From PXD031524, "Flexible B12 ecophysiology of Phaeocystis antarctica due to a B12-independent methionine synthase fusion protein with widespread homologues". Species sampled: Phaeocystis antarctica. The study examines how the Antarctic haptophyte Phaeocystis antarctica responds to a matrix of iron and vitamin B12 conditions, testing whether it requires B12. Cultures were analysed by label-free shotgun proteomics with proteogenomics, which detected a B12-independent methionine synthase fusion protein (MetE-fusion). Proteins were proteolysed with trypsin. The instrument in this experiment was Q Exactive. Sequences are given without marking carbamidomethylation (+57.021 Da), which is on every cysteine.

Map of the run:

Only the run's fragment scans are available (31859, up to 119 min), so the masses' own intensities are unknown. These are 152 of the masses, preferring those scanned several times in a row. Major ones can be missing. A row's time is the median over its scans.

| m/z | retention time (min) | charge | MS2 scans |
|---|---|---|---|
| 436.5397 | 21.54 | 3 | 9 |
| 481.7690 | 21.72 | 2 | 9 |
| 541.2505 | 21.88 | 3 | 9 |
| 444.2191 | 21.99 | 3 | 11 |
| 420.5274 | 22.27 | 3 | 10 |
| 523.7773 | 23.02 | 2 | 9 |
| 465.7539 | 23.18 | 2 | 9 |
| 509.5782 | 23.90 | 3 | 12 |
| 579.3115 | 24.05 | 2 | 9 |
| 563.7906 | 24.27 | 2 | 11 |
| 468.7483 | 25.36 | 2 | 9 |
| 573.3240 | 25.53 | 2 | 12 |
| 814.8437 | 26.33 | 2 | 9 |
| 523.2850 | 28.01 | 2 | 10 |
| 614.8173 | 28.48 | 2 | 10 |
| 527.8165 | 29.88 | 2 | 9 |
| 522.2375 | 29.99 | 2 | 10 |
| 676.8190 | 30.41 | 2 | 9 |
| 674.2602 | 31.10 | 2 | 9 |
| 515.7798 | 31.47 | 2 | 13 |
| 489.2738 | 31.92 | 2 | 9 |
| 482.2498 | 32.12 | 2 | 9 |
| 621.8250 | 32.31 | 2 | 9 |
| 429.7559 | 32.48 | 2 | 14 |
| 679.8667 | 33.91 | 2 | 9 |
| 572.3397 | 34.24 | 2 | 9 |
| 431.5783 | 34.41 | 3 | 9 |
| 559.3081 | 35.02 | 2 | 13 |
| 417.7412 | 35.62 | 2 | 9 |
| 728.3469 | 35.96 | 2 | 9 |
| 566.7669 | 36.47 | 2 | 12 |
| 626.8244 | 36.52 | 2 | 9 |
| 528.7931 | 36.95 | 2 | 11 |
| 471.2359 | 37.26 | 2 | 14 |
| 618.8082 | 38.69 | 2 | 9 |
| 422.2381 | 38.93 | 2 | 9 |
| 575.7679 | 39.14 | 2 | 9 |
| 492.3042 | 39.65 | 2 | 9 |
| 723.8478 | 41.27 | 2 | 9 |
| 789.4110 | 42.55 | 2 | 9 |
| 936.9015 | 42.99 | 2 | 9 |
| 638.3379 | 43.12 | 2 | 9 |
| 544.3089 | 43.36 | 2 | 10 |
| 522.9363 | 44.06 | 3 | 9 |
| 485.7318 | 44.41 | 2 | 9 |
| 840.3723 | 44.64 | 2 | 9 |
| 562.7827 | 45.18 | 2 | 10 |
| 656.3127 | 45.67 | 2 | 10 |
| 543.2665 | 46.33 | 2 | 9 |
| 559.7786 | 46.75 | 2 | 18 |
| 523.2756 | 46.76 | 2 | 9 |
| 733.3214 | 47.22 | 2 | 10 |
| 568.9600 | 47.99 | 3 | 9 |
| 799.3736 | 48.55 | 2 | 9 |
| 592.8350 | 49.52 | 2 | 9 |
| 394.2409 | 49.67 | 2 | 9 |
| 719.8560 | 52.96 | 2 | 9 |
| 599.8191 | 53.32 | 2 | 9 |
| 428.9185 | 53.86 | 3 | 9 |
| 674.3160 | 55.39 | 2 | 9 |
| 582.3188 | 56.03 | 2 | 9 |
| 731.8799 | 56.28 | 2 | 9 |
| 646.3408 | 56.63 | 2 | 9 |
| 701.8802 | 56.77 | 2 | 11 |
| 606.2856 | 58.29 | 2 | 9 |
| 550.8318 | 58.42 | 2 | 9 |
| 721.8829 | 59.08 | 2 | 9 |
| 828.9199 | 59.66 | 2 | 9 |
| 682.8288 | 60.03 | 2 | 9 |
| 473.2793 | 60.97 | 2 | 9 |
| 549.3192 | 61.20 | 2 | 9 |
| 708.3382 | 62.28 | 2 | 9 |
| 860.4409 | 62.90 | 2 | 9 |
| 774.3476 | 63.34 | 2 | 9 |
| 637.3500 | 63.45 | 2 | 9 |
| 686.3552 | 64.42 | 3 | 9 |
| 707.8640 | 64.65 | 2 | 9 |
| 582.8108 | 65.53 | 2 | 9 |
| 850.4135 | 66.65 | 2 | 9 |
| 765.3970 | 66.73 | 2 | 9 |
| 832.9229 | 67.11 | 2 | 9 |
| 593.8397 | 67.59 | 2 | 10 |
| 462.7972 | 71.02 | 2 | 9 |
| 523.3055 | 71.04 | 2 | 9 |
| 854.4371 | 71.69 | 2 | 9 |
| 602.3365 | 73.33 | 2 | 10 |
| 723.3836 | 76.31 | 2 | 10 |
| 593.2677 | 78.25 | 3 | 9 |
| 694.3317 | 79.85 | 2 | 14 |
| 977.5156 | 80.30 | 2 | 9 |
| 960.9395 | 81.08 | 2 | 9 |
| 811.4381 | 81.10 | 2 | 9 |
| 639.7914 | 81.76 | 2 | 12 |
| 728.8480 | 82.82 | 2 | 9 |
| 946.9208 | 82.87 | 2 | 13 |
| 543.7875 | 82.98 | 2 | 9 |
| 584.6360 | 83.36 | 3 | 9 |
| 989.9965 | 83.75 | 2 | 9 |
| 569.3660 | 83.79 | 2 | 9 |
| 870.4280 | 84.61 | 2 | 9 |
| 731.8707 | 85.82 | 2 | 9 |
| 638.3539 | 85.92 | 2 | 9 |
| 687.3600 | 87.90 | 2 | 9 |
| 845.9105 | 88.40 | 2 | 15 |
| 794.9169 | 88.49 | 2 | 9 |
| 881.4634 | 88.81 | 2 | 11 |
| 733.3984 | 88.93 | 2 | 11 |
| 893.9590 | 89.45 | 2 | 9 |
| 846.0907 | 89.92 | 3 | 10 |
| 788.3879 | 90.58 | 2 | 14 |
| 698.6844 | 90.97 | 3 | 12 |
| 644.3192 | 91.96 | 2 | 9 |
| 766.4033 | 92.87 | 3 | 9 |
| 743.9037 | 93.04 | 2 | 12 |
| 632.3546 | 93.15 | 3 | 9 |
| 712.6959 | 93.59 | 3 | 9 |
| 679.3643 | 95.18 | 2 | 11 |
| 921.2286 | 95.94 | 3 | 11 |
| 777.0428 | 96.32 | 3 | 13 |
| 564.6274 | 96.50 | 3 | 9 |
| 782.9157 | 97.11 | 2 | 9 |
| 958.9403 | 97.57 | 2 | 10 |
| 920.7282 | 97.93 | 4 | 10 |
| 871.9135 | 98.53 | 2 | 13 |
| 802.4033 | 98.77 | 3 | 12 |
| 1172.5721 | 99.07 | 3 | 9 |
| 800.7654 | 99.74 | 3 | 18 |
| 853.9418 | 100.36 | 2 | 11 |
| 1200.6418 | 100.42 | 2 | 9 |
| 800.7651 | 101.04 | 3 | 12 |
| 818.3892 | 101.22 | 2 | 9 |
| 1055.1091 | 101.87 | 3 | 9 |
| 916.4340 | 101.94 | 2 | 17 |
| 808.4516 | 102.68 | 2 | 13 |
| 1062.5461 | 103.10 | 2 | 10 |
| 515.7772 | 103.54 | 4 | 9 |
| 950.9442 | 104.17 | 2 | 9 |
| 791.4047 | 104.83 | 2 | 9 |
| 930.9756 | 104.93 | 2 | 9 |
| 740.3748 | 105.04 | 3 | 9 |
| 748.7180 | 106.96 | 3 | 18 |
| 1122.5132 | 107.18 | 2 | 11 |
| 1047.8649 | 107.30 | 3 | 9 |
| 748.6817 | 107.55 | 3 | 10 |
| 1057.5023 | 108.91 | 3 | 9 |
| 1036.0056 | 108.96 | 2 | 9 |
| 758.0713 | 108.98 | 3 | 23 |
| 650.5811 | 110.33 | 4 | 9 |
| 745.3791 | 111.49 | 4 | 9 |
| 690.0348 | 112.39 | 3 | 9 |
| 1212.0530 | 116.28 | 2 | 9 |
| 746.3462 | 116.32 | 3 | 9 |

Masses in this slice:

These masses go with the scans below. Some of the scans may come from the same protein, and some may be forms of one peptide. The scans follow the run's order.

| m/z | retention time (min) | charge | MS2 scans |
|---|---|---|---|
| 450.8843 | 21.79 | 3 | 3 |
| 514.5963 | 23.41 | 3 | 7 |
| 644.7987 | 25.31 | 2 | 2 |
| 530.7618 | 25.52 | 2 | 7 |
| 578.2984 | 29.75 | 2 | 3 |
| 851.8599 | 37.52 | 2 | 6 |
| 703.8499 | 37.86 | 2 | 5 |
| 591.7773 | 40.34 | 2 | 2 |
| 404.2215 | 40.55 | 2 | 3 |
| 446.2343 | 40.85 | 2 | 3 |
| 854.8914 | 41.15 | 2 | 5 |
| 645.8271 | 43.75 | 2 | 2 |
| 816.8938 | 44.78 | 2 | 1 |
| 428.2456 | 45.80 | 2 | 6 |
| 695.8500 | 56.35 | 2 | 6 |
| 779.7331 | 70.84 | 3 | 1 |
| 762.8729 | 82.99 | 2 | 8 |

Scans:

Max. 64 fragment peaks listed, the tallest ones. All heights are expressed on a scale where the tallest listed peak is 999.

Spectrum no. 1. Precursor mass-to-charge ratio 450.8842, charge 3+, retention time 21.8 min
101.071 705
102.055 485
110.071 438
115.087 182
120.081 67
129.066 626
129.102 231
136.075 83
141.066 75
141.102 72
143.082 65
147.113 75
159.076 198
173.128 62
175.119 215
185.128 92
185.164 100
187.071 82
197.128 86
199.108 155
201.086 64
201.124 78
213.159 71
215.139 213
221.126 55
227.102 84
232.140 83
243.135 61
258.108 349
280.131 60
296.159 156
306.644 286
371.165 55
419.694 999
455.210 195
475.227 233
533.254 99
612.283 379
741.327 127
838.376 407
Call: GAELAAPEHNEGR (firm)
Marked peaks: 175.119 -> y1, 232.140 -> y2, 475.227 -> y4, 612.283 -> y5, 306.644 -> y5²⁺, 741.327 -> y6, 371.165 -> y6²⁺, 838.376 -> y7, 419.694 -> y7²⁺, 455.210 -> y8²⁺, 129.066 -> b2, 258.108 -> b3, 101.071 -> a2, 115.087 -> internal-AA-CO, 143.082 -> internal-AA, 159.076 -> internal-EG-CO, 185.128 -> internal-LA, 187.071 -> internal-EG, 199.108 -> internal-PE-CO, 201.086 -> internal-AE, 215.139 -> internal-EL-CO, 227.102 -> internal-PE, 243.135 -> internal-EL, 102.055 -> immonium E, 110.071 -> immonium H

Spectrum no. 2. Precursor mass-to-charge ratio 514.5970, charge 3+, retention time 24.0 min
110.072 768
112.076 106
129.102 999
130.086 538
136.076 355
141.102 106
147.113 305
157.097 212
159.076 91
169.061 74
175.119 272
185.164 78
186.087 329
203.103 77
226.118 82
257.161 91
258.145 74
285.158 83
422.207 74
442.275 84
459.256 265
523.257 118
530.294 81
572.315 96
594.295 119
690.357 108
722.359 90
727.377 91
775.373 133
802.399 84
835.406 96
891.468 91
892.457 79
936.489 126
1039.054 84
Call: VGQVHEGQLATM[Oxidation]QK (firm)
Marked peaks: 147.113 -> y1, 422.207 -> y3, 523.257 -> y4, 594.295 -> y5, 892.457 -> y8, 157.097 -> b2, 285.158 -> b3, 835.406 -> b8, 130.086 -> y1-NH3, 258.145 -> y2-NH3, 459.256 -> y4-CH4SO, 530.294 -> y5-CH4SO, 690.357 -> y6-NH3, 129.102 -> a2, 257.161 -> a3, 186.087 -> internal-GQ, 110.072 -> immonium H

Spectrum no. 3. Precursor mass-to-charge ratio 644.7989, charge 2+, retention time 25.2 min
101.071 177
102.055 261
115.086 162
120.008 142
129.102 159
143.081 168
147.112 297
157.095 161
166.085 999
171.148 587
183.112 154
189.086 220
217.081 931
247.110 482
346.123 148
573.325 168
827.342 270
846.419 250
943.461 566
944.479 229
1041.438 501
Call: TDEPSGEPESLK (good)
Marked peaks: 147.112 -> y1, 573.325 -> y5, 846.419 -> y8, 943.461 -> y9, 217.081 -> b2, 346.123 -> b3, 129.102 -> y1-H2O, 189.086 -> a2, 102.055 -> immonium E

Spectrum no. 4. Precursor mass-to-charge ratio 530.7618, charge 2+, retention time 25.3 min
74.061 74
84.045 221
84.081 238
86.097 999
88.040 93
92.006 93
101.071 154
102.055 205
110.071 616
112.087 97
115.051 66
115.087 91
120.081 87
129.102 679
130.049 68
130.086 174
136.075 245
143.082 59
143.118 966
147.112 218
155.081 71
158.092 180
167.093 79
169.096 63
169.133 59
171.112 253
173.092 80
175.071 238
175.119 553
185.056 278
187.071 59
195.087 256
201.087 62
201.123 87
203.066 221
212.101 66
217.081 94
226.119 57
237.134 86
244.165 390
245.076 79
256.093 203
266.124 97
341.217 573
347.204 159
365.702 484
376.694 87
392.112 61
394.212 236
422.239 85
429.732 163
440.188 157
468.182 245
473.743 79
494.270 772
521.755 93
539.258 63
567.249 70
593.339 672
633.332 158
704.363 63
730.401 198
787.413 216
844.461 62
Call: DSAGHVFATR (firm)
Marked peaks: 175.119 -> y1, 347.204 -> y3, 494.270 -> y4, 593.339 -> y5, 730.401 -> y6, 365.702 -> y6²⁺, 787.413 -> y7, 394.212 -> y7²⁺, 429.732 -> y8²⁺, 203.066 -> b2, 468.182 -> b5, 567.249 -> b6, 158.092 -> y1-NH3, 185.056 -> b2-H2O, 256.093 -> b3-H2O, 88.040 -> a1, 175.071 -> a2, 440.188 -> a5, 539.258 -> a6, 521.755 -> parent-H2O²⁺, 155.081 -> internal-AT-H2O, 167.093 -> internal-GH-CO, 173.092 -> internal-AT, 195.087 -> internal-GH, 237.134 -> internal-HV, 266.124 -> internal-AGH, 74.061 -> immonium T, 110.071 -> immonium H, 112.087 -> immonium R-NH3, 120.081 -> immonium F

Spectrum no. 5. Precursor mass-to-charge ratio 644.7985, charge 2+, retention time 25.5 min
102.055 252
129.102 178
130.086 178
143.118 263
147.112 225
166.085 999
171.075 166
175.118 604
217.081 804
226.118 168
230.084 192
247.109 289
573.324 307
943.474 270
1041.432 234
The same precursor as scan 3 and at about the same time. The peaks in common include that scan's b2, y1, y5 and y9.
Call: TDEPSGEPESLK (good)
Marked peaks: 147.112 -> y1, 573.324 -> y5, 943.474 -> y9, 217.081 -> b2, 129.102 -> y1-H2O, 130.086 -> y1-NH3, 102.055 -> immonium E

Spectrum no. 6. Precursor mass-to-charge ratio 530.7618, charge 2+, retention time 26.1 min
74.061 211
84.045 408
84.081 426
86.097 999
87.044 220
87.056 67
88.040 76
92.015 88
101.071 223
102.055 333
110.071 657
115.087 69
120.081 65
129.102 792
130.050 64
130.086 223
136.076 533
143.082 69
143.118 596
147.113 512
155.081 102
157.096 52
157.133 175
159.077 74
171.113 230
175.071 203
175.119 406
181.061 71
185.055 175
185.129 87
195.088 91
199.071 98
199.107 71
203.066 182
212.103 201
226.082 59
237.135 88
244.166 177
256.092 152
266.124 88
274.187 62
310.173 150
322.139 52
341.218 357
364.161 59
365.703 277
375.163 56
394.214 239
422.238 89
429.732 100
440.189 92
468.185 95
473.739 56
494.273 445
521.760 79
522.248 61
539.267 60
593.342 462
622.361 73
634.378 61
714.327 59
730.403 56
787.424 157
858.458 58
Same precursor as scan 4. Shared peaks include that scan's y1, y4, y5, y6, y6²⁺, y7, y7²⁺ and y8²⁺.
Call: DSAGHVFATR (firm)
Marked peaks: 175.119 -> y1, 494.273 -> y4, 593.342 -> y5, 730.403 -> y6, 365.703 -> y6²⁺, 787.424 -> y7, 394.214 -> y7²⁺, 858.458 -> y8, 429.732 -> y8²⁺, 203.066 -> b2, 468.185 -> b5, 714.327 -> b7, 185.055 -> b2-H2O, 256.092 -> b3-H2O, 88.040 -> a1, 175.071 -> a2, 440.189 -> a5, 521.760 -> parent-H2O²⁺, 522.248 -> parent-NH3²⁺, 266.124 -> internal-AGH, 74.061 -> immonium T, 110.071 -> immonium H, 120.081 -> immonium F

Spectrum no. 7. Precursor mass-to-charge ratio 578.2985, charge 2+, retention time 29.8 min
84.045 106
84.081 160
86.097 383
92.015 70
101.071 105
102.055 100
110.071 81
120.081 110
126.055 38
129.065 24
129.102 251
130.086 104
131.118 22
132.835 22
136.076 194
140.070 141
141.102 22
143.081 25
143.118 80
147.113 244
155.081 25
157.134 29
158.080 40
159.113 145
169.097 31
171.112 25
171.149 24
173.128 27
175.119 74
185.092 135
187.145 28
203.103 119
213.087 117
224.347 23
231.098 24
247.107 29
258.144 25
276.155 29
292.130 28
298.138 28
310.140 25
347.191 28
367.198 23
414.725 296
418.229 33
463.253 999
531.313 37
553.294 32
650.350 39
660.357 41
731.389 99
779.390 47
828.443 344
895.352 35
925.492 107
Call: ETPPAELAAEK (firm)
Marked peaks: 147.113 -> y1, 276.155 -> y2, 347.191 -> y3, 418.229 -> y4, 531.313 -> y5, 660.357 -> y6, 731.389 -> y7, 828.443 -> y8, 414.725 -> y8²⁺, 925.492 -> y9, 463.253 -> y9²⁺, 231.098 -> b2, 129.102 -> y1-H2O, 130.086 -> y1-NH3, 258.144 -> y2-H2O, 213.087 -> b2-H2O, 310.140 -> b3-H2O, 102.055 -> a1, 203.103 -> a2, 141.102 -> internal-PA-CO, 143.081 -> internal-AA, 169.097 -> internal-PA, 298.138 -> internal-PAE, 367.198 -> internal-TPPA, 553.294 -> internal-PAELAA, 84.045 -> immonium E-H2O, 84.081 -> immonium K-NH3, 86.097 -> immonium L/I

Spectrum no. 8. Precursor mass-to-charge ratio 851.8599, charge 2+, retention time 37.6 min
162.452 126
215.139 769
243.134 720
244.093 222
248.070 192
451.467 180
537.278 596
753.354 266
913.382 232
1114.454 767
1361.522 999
Call: ELVSCSNCTDFQSR (good)
Marked peaks: 537.278 -> y4, 753.354 -> y6, 913.382 -> y7, 1114.454 -> y9, 1361.522 -> y11, 243.134 -> b2, 215.139 -> a2, 248.070 -> internal-SC

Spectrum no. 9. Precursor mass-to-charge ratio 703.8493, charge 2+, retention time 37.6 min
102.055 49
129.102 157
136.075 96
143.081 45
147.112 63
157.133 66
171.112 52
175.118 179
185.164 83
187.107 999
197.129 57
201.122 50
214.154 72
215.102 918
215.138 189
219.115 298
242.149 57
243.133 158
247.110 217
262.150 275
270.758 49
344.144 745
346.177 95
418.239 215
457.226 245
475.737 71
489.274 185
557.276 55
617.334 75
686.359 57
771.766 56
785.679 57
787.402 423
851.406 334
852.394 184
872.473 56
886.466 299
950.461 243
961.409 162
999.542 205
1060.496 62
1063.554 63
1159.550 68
Call: DVELVM[Oxidation]SQAGVSR (firm)
Marked peaks: 175.118 -> y1, 262.150 -> y2, 418.239 -> y4, 489.274 -> y5, 617.334 -> y6, 851.406 -> y8, 950.461 -> y9, 475.737 -> y9²⁺, 1063.554 -> y10, 215.102 -> b2, 344.144 -> b3, 457.226 -> b4, 686.359 -> y7-H2O, 787.402 -> y8-CH4SO, 886.466 -> y9-CH4SO, 187.107 -> a2, 215.138 -> internal-EL-CO, 219.115 -> internal-VM[Oxidation]-CO, 243.133 -> internal-EL, 247.110 -> internal-VM[Oxidation], 102.055 -> immonium E

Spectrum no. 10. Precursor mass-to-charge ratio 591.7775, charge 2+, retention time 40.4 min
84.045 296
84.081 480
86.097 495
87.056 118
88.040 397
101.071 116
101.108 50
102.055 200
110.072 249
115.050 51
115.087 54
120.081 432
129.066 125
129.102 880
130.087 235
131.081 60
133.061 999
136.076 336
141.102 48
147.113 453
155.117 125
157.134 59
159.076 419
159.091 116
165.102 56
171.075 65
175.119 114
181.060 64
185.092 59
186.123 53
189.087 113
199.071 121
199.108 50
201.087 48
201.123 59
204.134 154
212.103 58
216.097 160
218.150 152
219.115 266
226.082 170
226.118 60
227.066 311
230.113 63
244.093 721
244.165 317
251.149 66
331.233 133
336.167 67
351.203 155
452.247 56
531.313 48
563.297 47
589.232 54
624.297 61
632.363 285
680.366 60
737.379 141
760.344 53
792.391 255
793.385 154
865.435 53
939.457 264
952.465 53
Call: DQFCTAELAK (firm)
Marked peaks: 147.113 -> y1, 218.150 -> y2, 331.233 -> y3, 531.313 -> y5, 632.363 -> y6, 792.391 -> y7, 939.457 -> y8, 244.093 -> b2, 129.102 -> y1-H2O, 130.087 -> y1-NH3, 201.123 -> y2-NH3, 226.082 -> b2-H2O, 227.066 -> b2-NH3, 88.040 -> a1, 216.097 -> a2, 84.045 -> immonium E-H2O, 84.081 -> immonium K-NH3, 86.097 -> immonium L/I, 101.071 -> immonium Q, 101.108 -> immonium K, 102.055 -> immonium E, 120.081 -> immonium F

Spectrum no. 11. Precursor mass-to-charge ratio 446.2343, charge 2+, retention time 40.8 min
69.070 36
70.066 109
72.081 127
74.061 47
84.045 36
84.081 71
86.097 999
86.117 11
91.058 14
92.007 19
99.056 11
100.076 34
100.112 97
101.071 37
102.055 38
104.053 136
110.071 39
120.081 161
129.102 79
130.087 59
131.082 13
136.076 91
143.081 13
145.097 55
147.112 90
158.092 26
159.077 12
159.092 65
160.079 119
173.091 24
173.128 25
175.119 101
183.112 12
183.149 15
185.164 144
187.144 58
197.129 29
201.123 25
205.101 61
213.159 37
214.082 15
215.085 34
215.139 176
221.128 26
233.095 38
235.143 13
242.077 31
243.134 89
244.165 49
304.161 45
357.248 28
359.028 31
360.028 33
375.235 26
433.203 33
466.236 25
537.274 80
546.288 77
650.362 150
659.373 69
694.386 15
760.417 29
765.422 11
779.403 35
Call: MTILEER (firm)
Marked peaks: 175.119 -> y1, 304.161 -> y2, 433.203 -> y3, 546.288 -> y4, 659.373 -> y5, 760.417 -> y6, 233.095 -> b2, 158.092 -> y1-NH3, 215.085 -> b2-H2O, 205.101 -> a2, 74.061 -> immonium T, 84.045 -> immonium E-H2O, 86.097 -> immonium L/I, 102.055 -> immonium E, 104.053 -> immonium M

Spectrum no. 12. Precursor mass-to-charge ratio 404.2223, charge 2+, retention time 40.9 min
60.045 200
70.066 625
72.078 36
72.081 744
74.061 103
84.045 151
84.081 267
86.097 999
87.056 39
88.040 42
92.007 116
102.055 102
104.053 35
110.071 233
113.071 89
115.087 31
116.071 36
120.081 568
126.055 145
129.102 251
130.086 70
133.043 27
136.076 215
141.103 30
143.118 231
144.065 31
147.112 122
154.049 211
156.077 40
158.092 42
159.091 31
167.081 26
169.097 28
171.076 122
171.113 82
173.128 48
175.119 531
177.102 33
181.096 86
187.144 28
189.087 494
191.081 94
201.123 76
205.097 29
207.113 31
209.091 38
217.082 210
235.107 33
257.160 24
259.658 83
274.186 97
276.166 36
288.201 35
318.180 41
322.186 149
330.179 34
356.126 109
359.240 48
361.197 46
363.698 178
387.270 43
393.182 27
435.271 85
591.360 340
Call: SEGFLVR (tentative)
Marked peaks: 175.119 -> y1, 274.186 -> y2, 387.270 -> y3, 591.360 -> y5, 217.082 -> b2, 158.092 -> y1-NH3, 257.160 -> y2-NH3, 60.045 -> a1, 189.087 -> a2, 177.102 -> internal-GF-CO, 205.097 -> internal-GF, 318.180 -> internal-GFL, 72.081 -> immonium V, 84.045 -> immonium E-H2O, 86.097 -> immonium L/I, 102.055 -> immonium E, 120.081 -> immonium F

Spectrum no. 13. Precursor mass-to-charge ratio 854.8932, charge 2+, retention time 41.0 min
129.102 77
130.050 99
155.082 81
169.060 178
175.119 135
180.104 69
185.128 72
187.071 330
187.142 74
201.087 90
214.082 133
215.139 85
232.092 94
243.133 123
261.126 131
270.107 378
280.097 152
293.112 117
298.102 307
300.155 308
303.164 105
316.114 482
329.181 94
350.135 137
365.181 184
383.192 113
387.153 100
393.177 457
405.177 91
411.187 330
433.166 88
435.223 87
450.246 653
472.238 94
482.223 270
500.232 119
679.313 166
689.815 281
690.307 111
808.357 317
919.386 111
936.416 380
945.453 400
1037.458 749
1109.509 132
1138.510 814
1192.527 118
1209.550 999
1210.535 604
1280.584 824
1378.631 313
Call: EGELAATTQENDAGFR (firm)
Marked peaks: 175.119 -> y1, 450.246 -> y4, 679.313 -> y6, 808.357 -> y7, 936.416 -> y8, 1037.458 -> y9, 1138.510 -> y10, 1209.550 -> y11, 1280.584 -> y12, 187.071 -> b2, 316.114 -> b3, 500.232 -> b5, 919.386 -> y8-NH3, 1192.527 -> y11-NH3, 169.060 -> b2-H2O, 298.102 -> b3-H2O, 411.187 -> b4-H2O, 482.223 -> b5-H2O, 472.238 -> a5, 185.128 -> internal-LA, 215.139 -> internal-EL-CO, 243.133 -> internal-EL, 300.155 -> internal-GEL

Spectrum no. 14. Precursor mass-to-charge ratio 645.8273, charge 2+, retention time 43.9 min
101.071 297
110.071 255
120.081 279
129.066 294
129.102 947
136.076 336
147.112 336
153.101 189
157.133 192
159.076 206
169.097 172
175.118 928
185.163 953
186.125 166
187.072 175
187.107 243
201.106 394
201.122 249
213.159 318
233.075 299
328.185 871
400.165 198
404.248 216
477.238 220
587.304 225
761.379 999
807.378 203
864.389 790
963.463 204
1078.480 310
Call: VLDVGCGIGGTSR (firm)
Marked peaks: 175.118 -> y1, 477.238 -> y5, 807.378 -> y8, 864.389 -> y9, 963.463 -> y10, 1078.480 -> y11, 213.159 -> b2, 328.185 -> b3, 185.163 -> a2, 159.076 -> internal-GT

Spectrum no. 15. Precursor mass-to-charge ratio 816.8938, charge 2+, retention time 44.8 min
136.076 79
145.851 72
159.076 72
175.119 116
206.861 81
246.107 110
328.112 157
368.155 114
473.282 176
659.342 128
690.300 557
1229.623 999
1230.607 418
Call: TGSASPGSDTLADQLGR (good)
Marked peaks: 175.119 -> y1, 473.282 -> y4, 659.342 -> y6, 1229.623 -> y12, 159.076 -> b2, 246.107 -> b3

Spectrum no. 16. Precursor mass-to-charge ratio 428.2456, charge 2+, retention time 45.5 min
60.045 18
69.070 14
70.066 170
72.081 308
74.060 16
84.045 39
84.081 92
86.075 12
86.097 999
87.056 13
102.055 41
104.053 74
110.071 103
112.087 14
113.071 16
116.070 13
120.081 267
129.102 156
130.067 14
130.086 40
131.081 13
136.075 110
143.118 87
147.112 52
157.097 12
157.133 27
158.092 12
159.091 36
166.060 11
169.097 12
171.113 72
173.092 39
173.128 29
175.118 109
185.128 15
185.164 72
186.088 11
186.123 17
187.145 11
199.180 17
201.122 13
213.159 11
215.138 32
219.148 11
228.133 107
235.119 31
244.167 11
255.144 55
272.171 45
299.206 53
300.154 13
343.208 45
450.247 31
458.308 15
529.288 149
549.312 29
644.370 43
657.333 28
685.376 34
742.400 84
Call: LGGVWAPR (firm)
Marked peaks: 175.118 -> y1, 272.171 -> y2, 343.208 -> y3, 529.288 -> y4, 685.376 -> y6, 742.400 -> y7, 171.113 -> b2, 228.133 -> b3, 158.092 -> y1-NH3, 255.144 -> y2-NH3, 143.118 -> a2, 129.102 -> internal-GV-CO, 157.097 -> internal-GV, 169.097 -> internal-AP, 70.066 -> immonium P, 72.081 -> immonium V, 86.097 -> immonium L/I, 112.087 -> immonium R-NH3, 159.091 -> immonium W

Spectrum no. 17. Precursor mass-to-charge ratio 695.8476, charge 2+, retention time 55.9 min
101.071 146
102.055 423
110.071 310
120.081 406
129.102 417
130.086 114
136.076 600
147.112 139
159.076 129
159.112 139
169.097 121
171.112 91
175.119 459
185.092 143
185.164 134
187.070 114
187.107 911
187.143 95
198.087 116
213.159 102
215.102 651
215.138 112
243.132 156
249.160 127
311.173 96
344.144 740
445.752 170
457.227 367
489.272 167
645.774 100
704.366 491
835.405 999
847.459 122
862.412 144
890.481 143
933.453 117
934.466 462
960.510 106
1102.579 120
Against scan 9, the neutral mass is about 16.00 Da lighter. Shared peaks include scan 9's b2, b3, b4, y1 and y5. Shifted by that mass: that scan's y8 to 835.405, y9 to 934.466.
Call: DVELVMSQAGVSR (good)
Marked peaks: 175.119 -> y1, 489.272 -> y5, 704.366 -> y7, 835.405 -> y8, 934.466 -> y9, 215.102 -> b2, 344.144 -> b3, 457.227 -> b4, 187.107 -> a2, 185.164 -> internal-LV-CO, 213.159 -> internal-LV, 215.138 -> internal-EL-CO, 243.132 -> internal-EL, 101.071 -> immonium Q, 102.055 -> immonium E

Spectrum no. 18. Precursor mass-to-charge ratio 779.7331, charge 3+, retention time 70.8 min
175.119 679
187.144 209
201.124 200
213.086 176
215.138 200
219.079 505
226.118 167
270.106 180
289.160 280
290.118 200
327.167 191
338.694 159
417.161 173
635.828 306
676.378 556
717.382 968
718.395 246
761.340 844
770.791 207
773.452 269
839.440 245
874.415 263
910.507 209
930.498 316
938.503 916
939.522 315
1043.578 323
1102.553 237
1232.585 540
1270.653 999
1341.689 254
Call: KGPAPPQYVPTQAQLDELDGGR (good)
Marked peaks: 175.119 -> y1, 289.160 -> y3, 761.340 -> y7, 874.415 -> y8, 676.378 -> b7, 338.694 -> b7²⁺, 839.440 -> b8, 938.503 -> b9, 910.507 -> a9, 226.118 -> internal-GPA, 327.167 -> internal-PTQ

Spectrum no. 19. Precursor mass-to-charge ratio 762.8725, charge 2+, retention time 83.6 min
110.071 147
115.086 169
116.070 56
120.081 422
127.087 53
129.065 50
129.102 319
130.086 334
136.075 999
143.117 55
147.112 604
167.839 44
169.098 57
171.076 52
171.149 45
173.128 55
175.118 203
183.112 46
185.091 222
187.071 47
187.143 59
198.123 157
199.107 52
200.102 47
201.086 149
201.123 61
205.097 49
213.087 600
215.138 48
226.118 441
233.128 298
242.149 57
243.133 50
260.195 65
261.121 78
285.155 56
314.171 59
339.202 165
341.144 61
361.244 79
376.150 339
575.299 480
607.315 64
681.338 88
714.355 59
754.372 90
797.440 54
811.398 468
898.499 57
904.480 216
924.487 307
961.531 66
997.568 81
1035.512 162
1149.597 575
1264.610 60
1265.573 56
Call: YPDPQLGFMDTIK (firm)
Marked peaks: 147.112 -> y1, 260.195 -> y2, 361.244 -> y3, 607.315 -> y5, 754.372 -> y6, 811.398 -> y7, 924.487 -> y8, 1149.597 -> y10, 575.299 -> y10²⁺, 1264.610 -> y11, 681.338 -> y12²⁺, 261.121 -> b2, 376.150 -> b3, 714.355 -> b6, 1265.573 -> b11, 129.102 -> y1-H2O, 130.086 -> y1-NH3, 1035.512 -> y9-NH3, 233.128 -> a2, 185.091 -> internal-PD-CO, 187.143 -> internal-TI-CO, 198.123 -> internal-PQ-CO, 205.097 -> internal-GF, 213.087 -> internal-PD, 215.138 -> internal-TI, 226.118 -> internal-PQ, 242.149 -> internal-QL, 339.202 -> internal-PQL, 341.144 -> internal-DPQ, 120.081 -> immonium F, 136.075 -> immonium Y

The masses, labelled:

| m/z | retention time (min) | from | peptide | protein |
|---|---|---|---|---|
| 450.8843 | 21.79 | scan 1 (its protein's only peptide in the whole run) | GAELAAPEHNEGR | S1 motif domain-containing protein (A0A7S0DZL6) (rests on one peptide) |
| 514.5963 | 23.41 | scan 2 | VGQVHEGQLATM[Oxidation]QK | 50S ribosomal protein L35 (A0A7S0H8E6) |
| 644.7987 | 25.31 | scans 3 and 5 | TDEPSGEPESLK | Helicase ATP-binding domain-containing protein (A0A7S0HQI1) |
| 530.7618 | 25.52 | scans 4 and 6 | DSAGHVFATR | 40S ribosomal protein S4 (A0A7S0F2Y9) |
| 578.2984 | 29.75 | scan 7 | ETPPAELAAEK | serine--tRNA ligase (A0A7S0F1D6) |
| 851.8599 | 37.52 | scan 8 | ELVSCSNCTDFQSR | serine--tRNA ligase (A0A7S0F1D6) |
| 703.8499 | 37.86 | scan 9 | DVELVM[Oxidation]SQAGVSR | NAC-A/B domain-containing protein (A0A7S0I6J4) |
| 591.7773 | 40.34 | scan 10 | DQFCTAELAK | sphingolipid C(9)-methyltransferase (A0A7S0HJ48) |
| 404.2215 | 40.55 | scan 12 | SEGFLVR (only a guess) | rps9, if the peptide is right |
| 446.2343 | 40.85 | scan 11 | MTILEER | 40S ribosomal protein S4 (A0A7S0F2Y9) |
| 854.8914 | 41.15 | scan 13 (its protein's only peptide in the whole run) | EGELAATTQENDAGFR | Cyclic nucleotide-binding domain-containing protein (A0A7S0I3S2) (rests on one peptide) |
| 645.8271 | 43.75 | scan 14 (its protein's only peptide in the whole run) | VLDVGCGIGGTSR | Methyltransferase (A0A7S0HGZ1) (rests on one peptide) |
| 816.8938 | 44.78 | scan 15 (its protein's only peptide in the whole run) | TGSASPGSDTLADQLGR | Protein kinase domain-containing protein (A0A7S0E308) (rests on one peptide) |
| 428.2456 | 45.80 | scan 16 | LGGVWAPR | 40S ribosomal protein S4 (A0A7S0F2Y9) |
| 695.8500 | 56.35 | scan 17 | DVELVMSQAGVSR | NAC-A/B domain-containing protein (A0A7S0I6J4) |
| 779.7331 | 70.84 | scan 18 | KGPAPPQYVPTQAQLDELDGGR | serine--tRNA ligase (A0A7S0F1D6) |
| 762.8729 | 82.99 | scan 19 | YPDPQLGFMDTIK | 40S ribosomal protein S4 (A0A7S0F2Y9) |

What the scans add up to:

- Scans 4, 6, 11, 16 and 19: 4 peptides of 40S ribosomal protein S4 (PANT1444_LOCUS15742, A0A7S0F2Y9). These scans cover residues 33-40, 159-171, 222-231 and 256-262 of its 269 residues.
- Scans 7, 8 and 18: 3 peptides of serine--tRNA ligase (PANT1444_LOCUS15412, A0A7S0F1D6). These scans cover residues 71-81, 356-369 and 442-463 of its 508 residues.